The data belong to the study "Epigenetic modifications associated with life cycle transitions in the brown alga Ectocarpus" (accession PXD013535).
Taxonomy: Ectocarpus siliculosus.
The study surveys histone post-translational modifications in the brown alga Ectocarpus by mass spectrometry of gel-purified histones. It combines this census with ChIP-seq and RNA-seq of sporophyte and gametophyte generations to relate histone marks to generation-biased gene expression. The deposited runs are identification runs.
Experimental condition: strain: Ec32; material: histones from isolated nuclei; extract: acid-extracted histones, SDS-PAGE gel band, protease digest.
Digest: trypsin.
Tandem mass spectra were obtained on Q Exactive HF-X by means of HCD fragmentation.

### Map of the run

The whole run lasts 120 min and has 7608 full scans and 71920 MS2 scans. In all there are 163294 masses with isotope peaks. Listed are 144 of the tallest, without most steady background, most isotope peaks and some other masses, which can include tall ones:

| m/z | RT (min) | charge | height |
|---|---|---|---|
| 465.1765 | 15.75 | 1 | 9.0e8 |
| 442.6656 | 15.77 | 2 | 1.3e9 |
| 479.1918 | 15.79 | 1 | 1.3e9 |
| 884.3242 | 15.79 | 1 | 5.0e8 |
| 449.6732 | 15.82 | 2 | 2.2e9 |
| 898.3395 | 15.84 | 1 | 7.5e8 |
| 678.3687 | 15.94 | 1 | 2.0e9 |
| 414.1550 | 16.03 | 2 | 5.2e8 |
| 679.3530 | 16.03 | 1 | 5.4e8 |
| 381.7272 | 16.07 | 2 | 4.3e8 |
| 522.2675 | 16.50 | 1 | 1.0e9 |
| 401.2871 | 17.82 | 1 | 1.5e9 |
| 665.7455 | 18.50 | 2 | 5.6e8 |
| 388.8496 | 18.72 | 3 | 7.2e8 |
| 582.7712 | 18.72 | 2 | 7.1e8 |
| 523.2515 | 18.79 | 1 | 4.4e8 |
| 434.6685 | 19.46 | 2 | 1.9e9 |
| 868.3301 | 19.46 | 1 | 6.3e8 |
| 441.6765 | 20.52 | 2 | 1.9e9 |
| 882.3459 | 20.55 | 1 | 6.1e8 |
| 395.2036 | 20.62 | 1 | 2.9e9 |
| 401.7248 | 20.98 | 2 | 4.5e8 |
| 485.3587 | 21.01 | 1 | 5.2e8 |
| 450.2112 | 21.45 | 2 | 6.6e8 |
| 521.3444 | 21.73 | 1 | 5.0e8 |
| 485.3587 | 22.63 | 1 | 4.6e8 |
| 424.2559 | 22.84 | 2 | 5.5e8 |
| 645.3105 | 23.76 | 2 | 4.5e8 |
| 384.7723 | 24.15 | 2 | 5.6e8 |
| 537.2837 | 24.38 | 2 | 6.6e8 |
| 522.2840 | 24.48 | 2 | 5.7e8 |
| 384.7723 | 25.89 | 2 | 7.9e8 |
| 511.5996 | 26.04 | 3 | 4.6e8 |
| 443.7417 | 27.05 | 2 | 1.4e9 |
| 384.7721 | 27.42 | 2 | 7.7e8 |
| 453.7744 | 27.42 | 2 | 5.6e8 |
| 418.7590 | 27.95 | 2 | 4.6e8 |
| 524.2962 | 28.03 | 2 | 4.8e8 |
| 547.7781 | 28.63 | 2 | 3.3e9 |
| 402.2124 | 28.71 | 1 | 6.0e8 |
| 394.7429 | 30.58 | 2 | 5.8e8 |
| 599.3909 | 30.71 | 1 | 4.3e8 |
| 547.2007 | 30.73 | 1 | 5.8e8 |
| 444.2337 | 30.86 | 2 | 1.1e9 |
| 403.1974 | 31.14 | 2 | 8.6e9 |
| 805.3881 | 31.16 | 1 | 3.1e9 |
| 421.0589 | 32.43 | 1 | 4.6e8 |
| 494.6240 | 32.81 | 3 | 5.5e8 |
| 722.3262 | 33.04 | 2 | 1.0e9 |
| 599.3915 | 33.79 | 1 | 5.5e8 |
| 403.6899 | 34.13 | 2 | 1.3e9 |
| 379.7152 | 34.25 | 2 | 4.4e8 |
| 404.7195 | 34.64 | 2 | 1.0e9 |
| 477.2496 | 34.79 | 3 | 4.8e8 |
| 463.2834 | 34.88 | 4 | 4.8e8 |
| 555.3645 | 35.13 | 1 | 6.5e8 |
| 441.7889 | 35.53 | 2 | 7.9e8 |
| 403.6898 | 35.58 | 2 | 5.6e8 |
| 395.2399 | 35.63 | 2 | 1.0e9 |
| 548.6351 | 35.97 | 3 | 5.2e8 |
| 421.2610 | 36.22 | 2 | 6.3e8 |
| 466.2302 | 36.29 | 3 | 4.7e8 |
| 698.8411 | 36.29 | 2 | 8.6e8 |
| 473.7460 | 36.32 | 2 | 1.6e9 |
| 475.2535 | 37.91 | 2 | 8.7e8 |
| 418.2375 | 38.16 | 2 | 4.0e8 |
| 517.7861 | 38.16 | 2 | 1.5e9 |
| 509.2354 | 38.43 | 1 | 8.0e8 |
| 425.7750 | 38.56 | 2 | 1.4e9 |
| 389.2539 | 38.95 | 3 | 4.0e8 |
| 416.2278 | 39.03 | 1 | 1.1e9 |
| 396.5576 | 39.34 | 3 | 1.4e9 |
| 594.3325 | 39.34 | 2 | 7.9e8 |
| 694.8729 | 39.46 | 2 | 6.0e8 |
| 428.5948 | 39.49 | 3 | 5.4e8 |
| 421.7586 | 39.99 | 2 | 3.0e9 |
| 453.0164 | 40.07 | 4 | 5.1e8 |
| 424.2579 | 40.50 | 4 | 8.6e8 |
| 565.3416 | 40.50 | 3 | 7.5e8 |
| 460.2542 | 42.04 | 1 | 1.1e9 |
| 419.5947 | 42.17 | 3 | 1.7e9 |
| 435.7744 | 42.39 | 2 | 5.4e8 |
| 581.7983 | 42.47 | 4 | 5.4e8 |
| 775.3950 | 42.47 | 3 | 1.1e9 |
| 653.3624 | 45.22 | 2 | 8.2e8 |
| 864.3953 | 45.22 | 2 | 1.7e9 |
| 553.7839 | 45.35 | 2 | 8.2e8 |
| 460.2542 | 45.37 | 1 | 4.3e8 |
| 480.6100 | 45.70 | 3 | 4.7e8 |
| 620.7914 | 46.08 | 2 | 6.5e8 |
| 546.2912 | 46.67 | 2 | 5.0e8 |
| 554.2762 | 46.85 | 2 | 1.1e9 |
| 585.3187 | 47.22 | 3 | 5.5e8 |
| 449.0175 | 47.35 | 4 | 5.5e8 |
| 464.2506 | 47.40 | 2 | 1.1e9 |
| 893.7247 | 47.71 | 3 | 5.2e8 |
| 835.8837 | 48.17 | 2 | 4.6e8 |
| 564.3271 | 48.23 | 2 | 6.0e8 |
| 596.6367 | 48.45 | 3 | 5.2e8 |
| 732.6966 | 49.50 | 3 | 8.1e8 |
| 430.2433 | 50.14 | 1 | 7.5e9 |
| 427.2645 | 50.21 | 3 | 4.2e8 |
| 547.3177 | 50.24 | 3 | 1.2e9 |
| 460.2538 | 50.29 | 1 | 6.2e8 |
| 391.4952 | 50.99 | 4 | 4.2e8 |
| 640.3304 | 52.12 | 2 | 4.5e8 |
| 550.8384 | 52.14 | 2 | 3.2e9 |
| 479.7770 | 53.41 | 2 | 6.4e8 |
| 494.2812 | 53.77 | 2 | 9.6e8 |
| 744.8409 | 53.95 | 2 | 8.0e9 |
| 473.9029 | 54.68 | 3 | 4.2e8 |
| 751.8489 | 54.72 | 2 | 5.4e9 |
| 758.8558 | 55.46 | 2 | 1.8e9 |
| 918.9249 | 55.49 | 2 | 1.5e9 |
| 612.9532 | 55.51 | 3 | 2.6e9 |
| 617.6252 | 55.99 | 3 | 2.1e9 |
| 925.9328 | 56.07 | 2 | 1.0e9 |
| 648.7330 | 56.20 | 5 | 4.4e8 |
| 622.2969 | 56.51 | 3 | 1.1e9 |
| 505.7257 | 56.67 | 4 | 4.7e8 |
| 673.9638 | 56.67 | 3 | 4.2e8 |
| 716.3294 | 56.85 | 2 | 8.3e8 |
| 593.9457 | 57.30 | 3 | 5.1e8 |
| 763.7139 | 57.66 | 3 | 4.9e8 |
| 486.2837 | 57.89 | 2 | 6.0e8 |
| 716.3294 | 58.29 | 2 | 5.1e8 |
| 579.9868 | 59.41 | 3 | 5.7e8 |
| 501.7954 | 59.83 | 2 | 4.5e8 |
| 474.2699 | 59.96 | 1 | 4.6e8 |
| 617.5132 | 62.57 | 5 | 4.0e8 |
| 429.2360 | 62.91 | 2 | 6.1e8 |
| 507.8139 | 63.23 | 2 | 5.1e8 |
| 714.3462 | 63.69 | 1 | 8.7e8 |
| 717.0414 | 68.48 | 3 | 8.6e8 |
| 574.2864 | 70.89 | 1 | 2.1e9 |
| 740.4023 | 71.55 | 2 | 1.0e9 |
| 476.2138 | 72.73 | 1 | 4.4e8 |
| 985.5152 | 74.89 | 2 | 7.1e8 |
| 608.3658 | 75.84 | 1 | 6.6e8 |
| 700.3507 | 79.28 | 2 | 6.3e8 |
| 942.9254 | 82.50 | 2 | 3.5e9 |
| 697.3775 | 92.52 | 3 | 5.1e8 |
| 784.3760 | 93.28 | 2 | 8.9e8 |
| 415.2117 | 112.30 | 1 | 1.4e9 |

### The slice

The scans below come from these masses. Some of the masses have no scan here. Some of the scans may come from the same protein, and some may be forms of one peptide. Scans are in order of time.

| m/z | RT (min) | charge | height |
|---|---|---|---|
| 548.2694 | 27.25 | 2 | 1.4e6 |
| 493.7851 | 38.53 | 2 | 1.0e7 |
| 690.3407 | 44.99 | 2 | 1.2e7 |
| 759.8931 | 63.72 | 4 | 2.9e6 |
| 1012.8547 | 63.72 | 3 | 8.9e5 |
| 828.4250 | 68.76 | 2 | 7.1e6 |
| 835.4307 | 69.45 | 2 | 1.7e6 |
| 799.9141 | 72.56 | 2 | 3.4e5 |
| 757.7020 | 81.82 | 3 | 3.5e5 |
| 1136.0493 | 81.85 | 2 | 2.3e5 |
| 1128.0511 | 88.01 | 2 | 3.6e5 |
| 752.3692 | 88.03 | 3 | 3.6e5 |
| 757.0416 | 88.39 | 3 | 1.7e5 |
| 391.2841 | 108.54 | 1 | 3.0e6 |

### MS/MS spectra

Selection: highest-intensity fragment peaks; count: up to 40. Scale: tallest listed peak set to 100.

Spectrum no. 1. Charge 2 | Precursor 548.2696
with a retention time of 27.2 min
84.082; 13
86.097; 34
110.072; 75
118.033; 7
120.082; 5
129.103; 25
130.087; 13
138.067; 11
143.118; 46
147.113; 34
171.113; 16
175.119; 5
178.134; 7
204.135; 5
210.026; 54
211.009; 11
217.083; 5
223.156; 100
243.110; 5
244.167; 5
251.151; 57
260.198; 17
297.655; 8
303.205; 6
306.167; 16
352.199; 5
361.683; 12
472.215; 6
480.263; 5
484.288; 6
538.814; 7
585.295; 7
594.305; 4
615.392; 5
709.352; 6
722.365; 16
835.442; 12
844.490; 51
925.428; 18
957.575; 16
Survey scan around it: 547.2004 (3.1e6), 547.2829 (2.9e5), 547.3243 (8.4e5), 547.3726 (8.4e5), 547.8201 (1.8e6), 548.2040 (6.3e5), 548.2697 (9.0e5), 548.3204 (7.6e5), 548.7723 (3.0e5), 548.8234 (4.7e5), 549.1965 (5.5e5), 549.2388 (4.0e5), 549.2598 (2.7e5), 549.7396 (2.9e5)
Shortlist: {"AVSEYNEVGK": "99%"}
From: ATP synthase subunit alpha (Esi_0026_0111, D8LJM3)
Assigned peaks: y1 (147.113), y2 (204.135), y3 (303.205), y6 (709.352), y8 (925.428), b2 (171.113), y1-H2O (129.103), y1-NH3 (130.087), a2 (143.118), immonium K-NH3 (84.082)
Likely interfering peptide: HITQNQLLK (2+), giving b2 (251.151), y2 (260.198), b3 (352.199), b6 (722.365), b7 (835.442), y7 (844.490), y8 (957.575)

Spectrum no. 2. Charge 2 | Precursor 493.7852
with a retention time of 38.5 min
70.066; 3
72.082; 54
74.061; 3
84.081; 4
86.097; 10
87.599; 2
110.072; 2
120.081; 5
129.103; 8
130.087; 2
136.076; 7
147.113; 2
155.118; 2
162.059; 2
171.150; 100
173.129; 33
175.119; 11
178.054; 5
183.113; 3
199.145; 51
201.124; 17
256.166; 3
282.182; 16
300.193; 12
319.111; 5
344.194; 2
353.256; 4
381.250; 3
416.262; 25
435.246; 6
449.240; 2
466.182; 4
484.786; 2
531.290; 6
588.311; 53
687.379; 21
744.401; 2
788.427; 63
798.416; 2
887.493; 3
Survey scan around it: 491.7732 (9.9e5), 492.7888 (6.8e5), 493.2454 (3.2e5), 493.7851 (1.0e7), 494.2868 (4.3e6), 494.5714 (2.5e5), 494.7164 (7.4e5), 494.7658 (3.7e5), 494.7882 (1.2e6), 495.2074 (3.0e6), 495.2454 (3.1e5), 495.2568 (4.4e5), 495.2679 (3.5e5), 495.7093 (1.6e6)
Shortlist: {"VVTVGDGIAR": "99%"}
From: ATP synthase subunit alpha (Esi_0026_0111, D8LJM3)
Assigned peaks: y1 (175.119), y4 (416.262), y5 (531.290), y6 (588.311), y7 (687.379), y7++ (344.194), y8 (788.427), y9 (887.493), b2 (199.145), b3 (300.193), y9-H2O++ (435.246), b3-H2O (282.182), b4-H2O (381.250), a2 (171.150), prec-H2O++ (484.786), int VT-CO (173.129), int VT-H2O (183.113), int VT (201.124), immonium V (72.082), immonium T (74.061), immonium L/I (86.097)

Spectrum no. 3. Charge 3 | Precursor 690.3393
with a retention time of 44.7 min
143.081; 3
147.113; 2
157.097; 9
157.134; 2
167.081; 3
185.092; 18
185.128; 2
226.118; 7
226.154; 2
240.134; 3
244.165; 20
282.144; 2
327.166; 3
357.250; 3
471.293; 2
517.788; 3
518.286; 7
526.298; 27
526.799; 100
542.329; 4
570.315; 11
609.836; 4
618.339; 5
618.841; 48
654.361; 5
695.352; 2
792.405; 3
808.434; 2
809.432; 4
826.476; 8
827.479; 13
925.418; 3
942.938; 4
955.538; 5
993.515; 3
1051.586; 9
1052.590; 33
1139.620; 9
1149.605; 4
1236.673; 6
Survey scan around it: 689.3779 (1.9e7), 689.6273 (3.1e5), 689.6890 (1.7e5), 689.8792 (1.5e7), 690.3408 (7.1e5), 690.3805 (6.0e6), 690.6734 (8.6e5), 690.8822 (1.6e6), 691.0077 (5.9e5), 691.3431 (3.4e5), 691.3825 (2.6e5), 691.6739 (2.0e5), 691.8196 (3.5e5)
Shortlist: {"IASTATDADKAVSEYNEVGK": "60%", "other": "40%"}
From: ATP synthase subunit alpha (Esi_0026_0111, D8LJM3), if the peptide is right
Assigned peaks: y1 (147.113), y8 (925.418), y18++ (942.938), b2 (185.128), a2 (157.134), a3 (244.165)
Likely interfering peptide: AAPSPQGNIANLPK (2+), giving b2 (143.081), b3 (240.134), b4 (327.166), y3 (357.250), y4 (471.293), y5 (542.329), y8 (826.476), y10 (1051.586)

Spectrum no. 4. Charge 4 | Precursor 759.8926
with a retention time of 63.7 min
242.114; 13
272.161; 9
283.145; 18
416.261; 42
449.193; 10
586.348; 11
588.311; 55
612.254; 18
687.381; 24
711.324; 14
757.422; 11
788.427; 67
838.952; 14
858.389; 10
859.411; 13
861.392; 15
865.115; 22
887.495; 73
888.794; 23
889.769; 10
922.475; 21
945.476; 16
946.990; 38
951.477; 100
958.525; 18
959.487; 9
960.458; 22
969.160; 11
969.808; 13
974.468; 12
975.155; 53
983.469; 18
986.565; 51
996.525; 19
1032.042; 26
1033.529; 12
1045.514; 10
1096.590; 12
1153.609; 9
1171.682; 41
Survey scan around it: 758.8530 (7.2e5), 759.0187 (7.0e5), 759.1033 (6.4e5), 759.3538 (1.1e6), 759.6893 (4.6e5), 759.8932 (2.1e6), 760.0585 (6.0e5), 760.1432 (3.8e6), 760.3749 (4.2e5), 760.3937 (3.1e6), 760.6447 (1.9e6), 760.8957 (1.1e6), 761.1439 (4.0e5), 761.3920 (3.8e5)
Relative to scan 2, the neutral mass is about 2049.99 Da heavier. The peaks in common include that scan's y4, y6, y7, y8 and y9.
Shortlist: {"IASTATDADKAVSEYNEVGKVVTVGDGIAR": "99%"}
From: ATP synthase subunit alpha (Esi_0026_0111, D8LJM3)
Assigned peaks: y4 (416.261), y6 (588.311), y7 (687.381), y8 (788.427), y9 (887.495), y10 (986.565), y12 (1171.682), y12++ (586.348), y15++ (757.422), y16++ (838.952), y18++ (946.990), y19++ (996.525), y20++ (1032.042), y22++ (1153.609), y25+++ (865.115), y26+++ (888.794), y27+++ (922.475), y28+++ (951.477), y29+++ (975.155), b3 (272.161), b10 (974.468), b11 (1045.514)

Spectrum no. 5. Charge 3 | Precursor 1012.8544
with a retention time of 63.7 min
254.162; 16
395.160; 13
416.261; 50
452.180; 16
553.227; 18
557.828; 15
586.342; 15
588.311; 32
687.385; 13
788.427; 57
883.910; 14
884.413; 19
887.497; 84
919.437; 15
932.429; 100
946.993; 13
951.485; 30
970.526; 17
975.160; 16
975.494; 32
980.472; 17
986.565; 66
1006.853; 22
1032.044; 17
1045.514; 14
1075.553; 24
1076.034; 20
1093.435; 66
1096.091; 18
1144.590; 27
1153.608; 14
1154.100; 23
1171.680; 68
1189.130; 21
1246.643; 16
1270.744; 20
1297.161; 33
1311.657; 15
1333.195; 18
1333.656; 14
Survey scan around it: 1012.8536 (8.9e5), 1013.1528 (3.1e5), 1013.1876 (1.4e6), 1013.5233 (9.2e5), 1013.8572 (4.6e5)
Same neutral mass as scan 4, at another charge and at about the same time. Recurring here: that scan's y10, y12, y12++, y18++, y20++, y22++, y28+++ and y29+++.
Shortlist: {"IASTATDADKAVSEYNEVGKVVTVGDGIAR": "99%"}
From: ATP synthase subunit alpha (Esi_0026_0111, D8LJM3)
Assigned peaks: y4 (416.261), y6 (588.311), y7 (687.385), y8 (788.427), y9 (887.497), y10 (986.565), y11++ (557.828), y12 (1171.680), y12++ (586.342), y13 (1270.744), y18++ (946.993), y20++ (1032.044), y21++ (1096.091), y22++ (1153.608), y23++ (1189.130), y24++ (1246.643), y25++ (1297.161), y28+++ (951.485), y29+++ (975.160), b11 (1045.514), b12 (1144.590), b17++ (883.910), b21++ (1075.553), prec-H2O+++ (1006.853), b17++ M+1 (884.413), y29+++ M+1 (975.494), y22++ M+1 (1154.100)

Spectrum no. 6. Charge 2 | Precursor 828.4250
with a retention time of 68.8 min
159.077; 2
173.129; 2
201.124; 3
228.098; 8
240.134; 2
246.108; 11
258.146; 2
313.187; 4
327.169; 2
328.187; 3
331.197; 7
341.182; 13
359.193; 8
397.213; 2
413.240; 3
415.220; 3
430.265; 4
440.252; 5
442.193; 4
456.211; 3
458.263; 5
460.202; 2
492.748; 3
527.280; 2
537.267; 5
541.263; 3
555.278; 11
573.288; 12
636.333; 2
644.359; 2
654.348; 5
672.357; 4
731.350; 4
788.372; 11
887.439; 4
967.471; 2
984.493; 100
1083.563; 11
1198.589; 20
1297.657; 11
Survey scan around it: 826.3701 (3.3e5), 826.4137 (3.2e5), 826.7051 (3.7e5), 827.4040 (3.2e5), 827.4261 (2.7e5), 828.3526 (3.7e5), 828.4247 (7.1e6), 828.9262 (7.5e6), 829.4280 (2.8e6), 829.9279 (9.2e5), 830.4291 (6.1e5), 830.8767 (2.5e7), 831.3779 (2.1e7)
Shortlist: {"TGSIVDVPVGPEC[Carbamidomethyl]LGR": "99%"}
From: ATP synthase subunit alpha (Esi_0026_0111, D8LJM3)
Assigned peaks: y6 (731.350), y7 (788.372), y8 (887.439), y9 (984.493), y9++ (492.748), y10 (1083.563), y11 (1198.589), y12 (1297.657), b2 (159.077), b3 (246.108), b4 (359.193), b5 (458.263), b6 (573.288), b7 (672.357), y9-NH3 (967.471), b3-H2O (228.098), b4-H2O (341.182), b5-H2O (440.252), b6-H2O (555.278), b7-H2O (654.348), a4 (331.197), a5 (430.265), a7 (644.359), int SI-CO (173.129), int SI (201.124), int GSI-H2O (240.134), int GSI (258.146), int IVD (328.187), int SIVD (415.220)

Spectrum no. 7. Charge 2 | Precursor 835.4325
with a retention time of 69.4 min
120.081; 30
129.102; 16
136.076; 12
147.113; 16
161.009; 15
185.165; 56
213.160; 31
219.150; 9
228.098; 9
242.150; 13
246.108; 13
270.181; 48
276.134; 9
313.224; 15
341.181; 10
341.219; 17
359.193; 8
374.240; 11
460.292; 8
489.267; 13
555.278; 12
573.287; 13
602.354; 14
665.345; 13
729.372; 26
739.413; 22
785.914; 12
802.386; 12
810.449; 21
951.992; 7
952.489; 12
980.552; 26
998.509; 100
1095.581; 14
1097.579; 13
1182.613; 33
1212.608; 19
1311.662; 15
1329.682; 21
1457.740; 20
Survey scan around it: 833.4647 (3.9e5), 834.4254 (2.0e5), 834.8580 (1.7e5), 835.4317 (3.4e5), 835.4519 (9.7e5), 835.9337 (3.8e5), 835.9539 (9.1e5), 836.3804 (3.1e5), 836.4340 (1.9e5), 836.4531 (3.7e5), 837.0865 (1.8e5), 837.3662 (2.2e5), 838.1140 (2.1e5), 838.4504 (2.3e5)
Relative to scan 6, the neutral mass is about 14.02 Da heavier. Shared peaks include scan 6's b3, b4 and b6. Moved by the same mass: that scan's y7 to 802.386, y9 to 998.509, y10 to 1097.579, y11 to 1212.608, y12 to 1311.662.
Shortlist: {"TGSIVDVPVGPEC[Carbamidomethyl]LGR[Methyl]": "90%"}
From: ATP synthase subunit alpha (Esi_0026_0111, D8LJM3)
Assigned peaks: y7 (802.386), y9 (998.509), y10 (1097.579), y11 (1212.608), y12 (1311.662), b3 (246.108), b4 (359.193), b6 (573.287), b3-H2O (228.098), b4-H2O (341.181), b6-H2O (555.278)

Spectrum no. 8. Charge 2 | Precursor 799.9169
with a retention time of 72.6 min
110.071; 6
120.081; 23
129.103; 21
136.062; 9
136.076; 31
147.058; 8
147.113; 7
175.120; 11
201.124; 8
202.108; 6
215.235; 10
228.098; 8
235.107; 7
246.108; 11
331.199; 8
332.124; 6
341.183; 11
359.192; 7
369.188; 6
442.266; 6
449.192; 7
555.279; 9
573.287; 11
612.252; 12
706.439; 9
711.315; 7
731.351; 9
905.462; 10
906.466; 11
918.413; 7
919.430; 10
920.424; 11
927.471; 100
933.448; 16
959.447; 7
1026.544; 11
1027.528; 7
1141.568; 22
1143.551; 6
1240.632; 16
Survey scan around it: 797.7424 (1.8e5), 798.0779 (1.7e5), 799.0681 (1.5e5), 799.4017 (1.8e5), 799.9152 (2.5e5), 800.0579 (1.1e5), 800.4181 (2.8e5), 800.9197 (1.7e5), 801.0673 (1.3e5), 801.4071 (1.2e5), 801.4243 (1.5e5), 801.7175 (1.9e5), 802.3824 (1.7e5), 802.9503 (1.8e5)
Against scan 6, this peptide measures about 57.02 Da lighter. Shared peaks include scan 6's b3, b4 and b6. Moved by the same mass: scan 6's y7 to 731.351, y9 to 927.471, y10 to 1026.544, y11 to 1141.568, y12 to 1240.632.
Shortlist: {"TGSIVDVPVGPECLGR": "90%"}
From: ATP synthase subunit alpha (Esi_0026_0111, D8LJM3)
Assigned peaks: y1 (175.120), y7 (731.351), y9 (927.471), y10 (1026.544), y11 (1141.568), y12 (1240.632), b3 (246.108), b4 (359.192), b6 (573.287), b3-H2O (228.098), b4-H2O (341.183), b6-H2O (555.279), a4 (331.199), int SI (201.124)

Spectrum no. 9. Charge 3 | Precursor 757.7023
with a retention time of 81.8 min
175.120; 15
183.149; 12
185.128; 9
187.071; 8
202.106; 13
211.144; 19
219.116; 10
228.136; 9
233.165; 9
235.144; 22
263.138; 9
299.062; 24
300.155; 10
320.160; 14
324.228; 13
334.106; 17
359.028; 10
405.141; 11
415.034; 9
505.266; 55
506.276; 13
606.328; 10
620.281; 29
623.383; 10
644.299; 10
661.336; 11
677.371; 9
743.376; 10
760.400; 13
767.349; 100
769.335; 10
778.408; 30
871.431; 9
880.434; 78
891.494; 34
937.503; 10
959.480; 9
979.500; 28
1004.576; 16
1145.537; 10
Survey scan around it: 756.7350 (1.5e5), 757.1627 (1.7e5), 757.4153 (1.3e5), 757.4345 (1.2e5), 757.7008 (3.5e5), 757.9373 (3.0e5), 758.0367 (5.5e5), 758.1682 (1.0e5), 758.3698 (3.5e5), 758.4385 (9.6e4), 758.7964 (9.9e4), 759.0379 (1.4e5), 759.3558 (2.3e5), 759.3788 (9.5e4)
Shortlist: {"VYGLNNVQAGEM[Oxidation]VIFDC[Carbamidomethyl]GLR": "99%"}
From: ATP synthase subunit alpha (Esi_0026_0111, D8LJM3)
Assigned peaks: y1 (175.120), y5 (620.281), y6 (767.349), y7 (880.434), y8 (979.500), b2 (263.138), b3 (320.160), b6 (661.336), b7 (760.400), b6-NH3 (644.299), b7-NH3 (743.376), b8-NH3 (871.431), a2 (235.144), int GE (187.071), int LN (228.136), int GEM[Oxidation] (334.106), int AGEM[Oxidation] (405.141)
Likely interfering peptide: LADPLLLTATPGFGK (2+), giving b2 (185.128), b3 (300.155), y6 (606.328), y8 (778.408), y9 (891.494), y10 (1004.576)

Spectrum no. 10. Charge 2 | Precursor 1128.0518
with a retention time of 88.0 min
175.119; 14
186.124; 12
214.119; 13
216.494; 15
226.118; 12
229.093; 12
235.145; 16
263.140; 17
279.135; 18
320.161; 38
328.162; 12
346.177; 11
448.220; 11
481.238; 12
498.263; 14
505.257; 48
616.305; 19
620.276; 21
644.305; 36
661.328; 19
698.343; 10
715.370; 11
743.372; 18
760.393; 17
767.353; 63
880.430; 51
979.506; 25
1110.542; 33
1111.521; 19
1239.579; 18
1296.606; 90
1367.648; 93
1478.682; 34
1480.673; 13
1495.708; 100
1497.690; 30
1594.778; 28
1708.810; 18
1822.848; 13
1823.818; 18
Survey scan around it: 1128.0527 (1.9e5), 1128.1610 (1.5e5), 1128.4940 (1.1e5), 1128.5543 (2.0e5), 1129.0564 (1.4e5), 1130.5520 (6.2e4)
Compared with scan 9, the neutral mass is about 16.00 Da lighter. The peaks in common include scan 9's b3, b6, b7, y1, y5, y6, y7 and y8.
Shortlist: {"VYGLNNVQAGEMVIFDC[Carbamidomethyl]GLR": "99%"}
From: ATP synthase subunit alpha (Esi_0026_0111, D8LJM3)
Assigned peaks: y1 (175.119), y4 (505.257), y5 (620.276), y6 (767.353), y7 (880.430), y8 (979.506), y9 (1110.542), y10 (1239.579), y11 (1296.606), y12 (1367.648), y13 (1495.708), y14 (1594.778), y15 (1708.810), y16 (1822.848), b2 (263.140), b3 (320.161), b6 (661.328), b7 (760.393), y13-NH3 (1478.682), b6-NH3 (644.305), b7-NH3 (743.372), a2 (235.145), int NV-CO (186.124), int NV (214.119), int NN (229.093), int NNV (328.162), int YGLN (448.220)

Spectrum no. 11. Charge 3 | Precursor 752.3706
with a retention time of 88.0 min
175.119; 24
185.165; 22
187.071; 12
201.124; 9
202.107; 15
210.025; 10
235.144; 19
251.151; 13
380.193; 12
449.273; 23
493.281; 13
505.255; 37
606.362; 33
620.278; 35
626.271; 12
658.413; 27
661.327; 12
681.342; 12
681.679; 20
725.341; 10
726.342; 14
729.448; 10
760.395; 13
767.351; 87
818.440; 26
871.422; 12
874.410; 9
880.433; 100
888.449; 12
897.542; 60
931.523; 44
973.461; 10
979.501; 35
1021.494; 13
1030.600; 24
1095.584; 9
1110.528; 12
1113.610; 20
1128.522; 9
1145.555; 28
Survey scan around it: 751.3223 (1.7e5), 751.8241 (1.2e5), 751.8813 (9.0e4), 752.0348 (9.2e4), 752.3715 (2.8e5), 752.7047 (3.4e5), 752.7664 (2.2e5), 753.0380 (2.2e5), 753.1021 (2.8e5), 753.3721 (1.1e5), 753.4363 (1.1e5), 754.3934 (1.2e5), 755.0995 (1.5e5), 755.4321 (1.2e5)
Same neutral mass as scan 10, in a different charge state and at about the same time. Recurring here: scan 10's b7, y1, y4, y5, y6, y7, y8 and y9.
Shortlist: {"VYGLNNVQAGEMVIFDC[Carbamidomethyl]GLR": "99%"}
From: ATP synthase subunit alpha (Esi_0026_0111, D8LJM3)
Assigned peaks: y1 (175.119), y4 (505.255), y5 (620.278), y6 (767.351), y7 (880.433), y8 (979.501), y9 (1110.528), b6 (661.327), b7 (760.395), b8 (888.449), b11 (1145.555), b8-NH3 (871.422), b11-NH3 (1128.522), a2 (235.144), int GE (187.071)
Likely interfering peptide: LHEILPDLVLDTPAAPSLLTK (3+), giving b2 (251.151), b3 (380.193), b5 (606.362), y6 (658.413), y7 (729.448), b7 (818.440), y9 (897.542), b8 (931.523), y11 (1113.610)

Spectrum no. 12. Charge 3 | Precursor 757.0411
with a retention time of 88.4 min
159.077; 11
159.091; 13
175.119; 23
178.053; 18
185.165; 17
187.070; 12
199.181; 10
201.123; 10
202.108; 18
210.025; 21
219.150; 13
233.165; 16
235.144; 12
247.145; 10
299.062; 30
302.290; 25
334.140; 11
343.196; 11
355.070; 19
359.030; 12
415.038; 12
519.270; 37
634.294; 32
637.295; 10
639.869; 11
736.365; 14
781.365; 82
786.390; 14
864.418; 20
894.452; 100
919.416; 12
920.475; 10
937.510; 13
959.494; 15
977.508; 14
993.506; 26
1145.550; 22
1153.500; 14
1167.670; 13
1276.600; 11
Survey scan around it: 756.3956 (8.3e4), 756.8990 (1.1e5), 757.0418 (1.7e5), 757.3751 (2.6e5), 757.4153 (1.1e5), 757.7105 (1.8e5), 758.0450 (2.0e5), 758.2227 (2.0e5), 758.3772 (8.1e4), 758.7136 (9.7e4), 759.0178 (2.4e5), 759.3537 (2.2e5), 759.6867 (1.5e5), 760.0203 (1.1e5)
Against scan 11, the neutral mass is about 14.01 Da heavier. Recurring here: scan 11's b11. Shifted by that mass: scan 11's y4 to 519.270, y5 to 634.294, y6 to 781.365, y7 to 894.452, y8 to 993.506.
Shortlist: {"VYGLNNVQAGEMVIFDC[Carbamidomethyl]GLR[Methyl]": "90%"}
From: ATP synthase subunit alpha (Esi_0026_0111, D8LJM3)
Assigned peaks: y4 (519.270), y5 (634.294), y6 (781.365), y7 (894.452), y8 (993.506), b9 (959.494), b11 (1145.550), b12 (1276.600), a2 (235.144), int GE-CO (159.077), int GE (187.070)

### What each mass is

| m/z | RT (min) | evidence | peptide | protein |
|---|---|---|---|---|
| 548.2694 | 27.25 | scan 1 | AVSEYNEVGK | ATP synthase subunit alpha (D8LJM3) |
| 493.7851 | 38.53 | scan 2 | VVTVGDGIAR | ATP synthase subunit alpha (D8LJM3) |
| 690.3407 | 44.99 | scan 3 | IASTATDADKAVSEYNEVGK (uncertain) | ATP synthase subunit alpha (D8LJM3), if the peptide is right |
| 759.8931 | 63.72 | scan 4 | IASTATDADKAVSEYNEVGKVVTVGDGIAR | ATP synthase subunit alpha (D8LJM3) |
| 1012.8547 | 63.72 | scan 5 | IASTATDADKAVSEYNEVGKVVTVGDGIAR | ATP synthase subunit alpha (D8LJM3) |
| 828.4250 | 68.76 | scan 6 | TGSIVDVPVGPEC[Carbamidomethyl]LGR | ATP synthase subunit alpha (D8LJM3) |
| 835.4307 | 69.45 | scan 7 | TGSIVDVPVGPEC[Carbamidomethyl]LGR[Methyl] | ATP synthase subunit alpha (D8LJM3) |
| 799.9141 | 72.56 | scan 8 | TGSIVDVPVGPECLGR | ATP synthase subunit alpha (D8LJM3) |
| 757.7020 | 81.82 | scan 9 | VYGLNNVQAGEM[Oxidation]VIFDC[Carbamidomethyl]GLR | ATP synthase subunit alpha (D8LJM3) |
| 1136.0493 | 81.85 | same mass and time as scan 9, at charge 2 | VYGLNNVQAGEM[Oxidation]VIFDC[Carbamidomethyl]GLR | ATP synthase subunit alpha (D8LJM3) |
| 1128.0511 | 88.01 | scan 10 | VYGLNNVQAGEMVIFDC[Carbamidomethyl]GLR | ATP synthase subunit alpha (D8LJM3) |
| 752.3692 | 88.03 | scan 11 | VYGLNNVQAGEMVIFDC[Carbamidomethyl]GLR | ATP synthase subunit alpha (D8LJM3) |
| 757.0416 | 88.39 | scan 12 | VYGLNNVQAGEMVIFDC[Carbamidomethyl]GLR[Methyl] | ATP synthase subunit alpha (D8LJM3) |
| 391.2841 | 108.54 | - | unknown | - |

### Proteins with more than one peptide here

- Scans 1, 2, 4, 5, 6, 7, 8, 9, 10, 11 and 12: 5 peptides of ATP synthase subunit alpha (Esi_0026_0111, D8LJM3). These scans cover residues 55-104 and 135-150 of its 522 residues. Scan 3 may belong here too.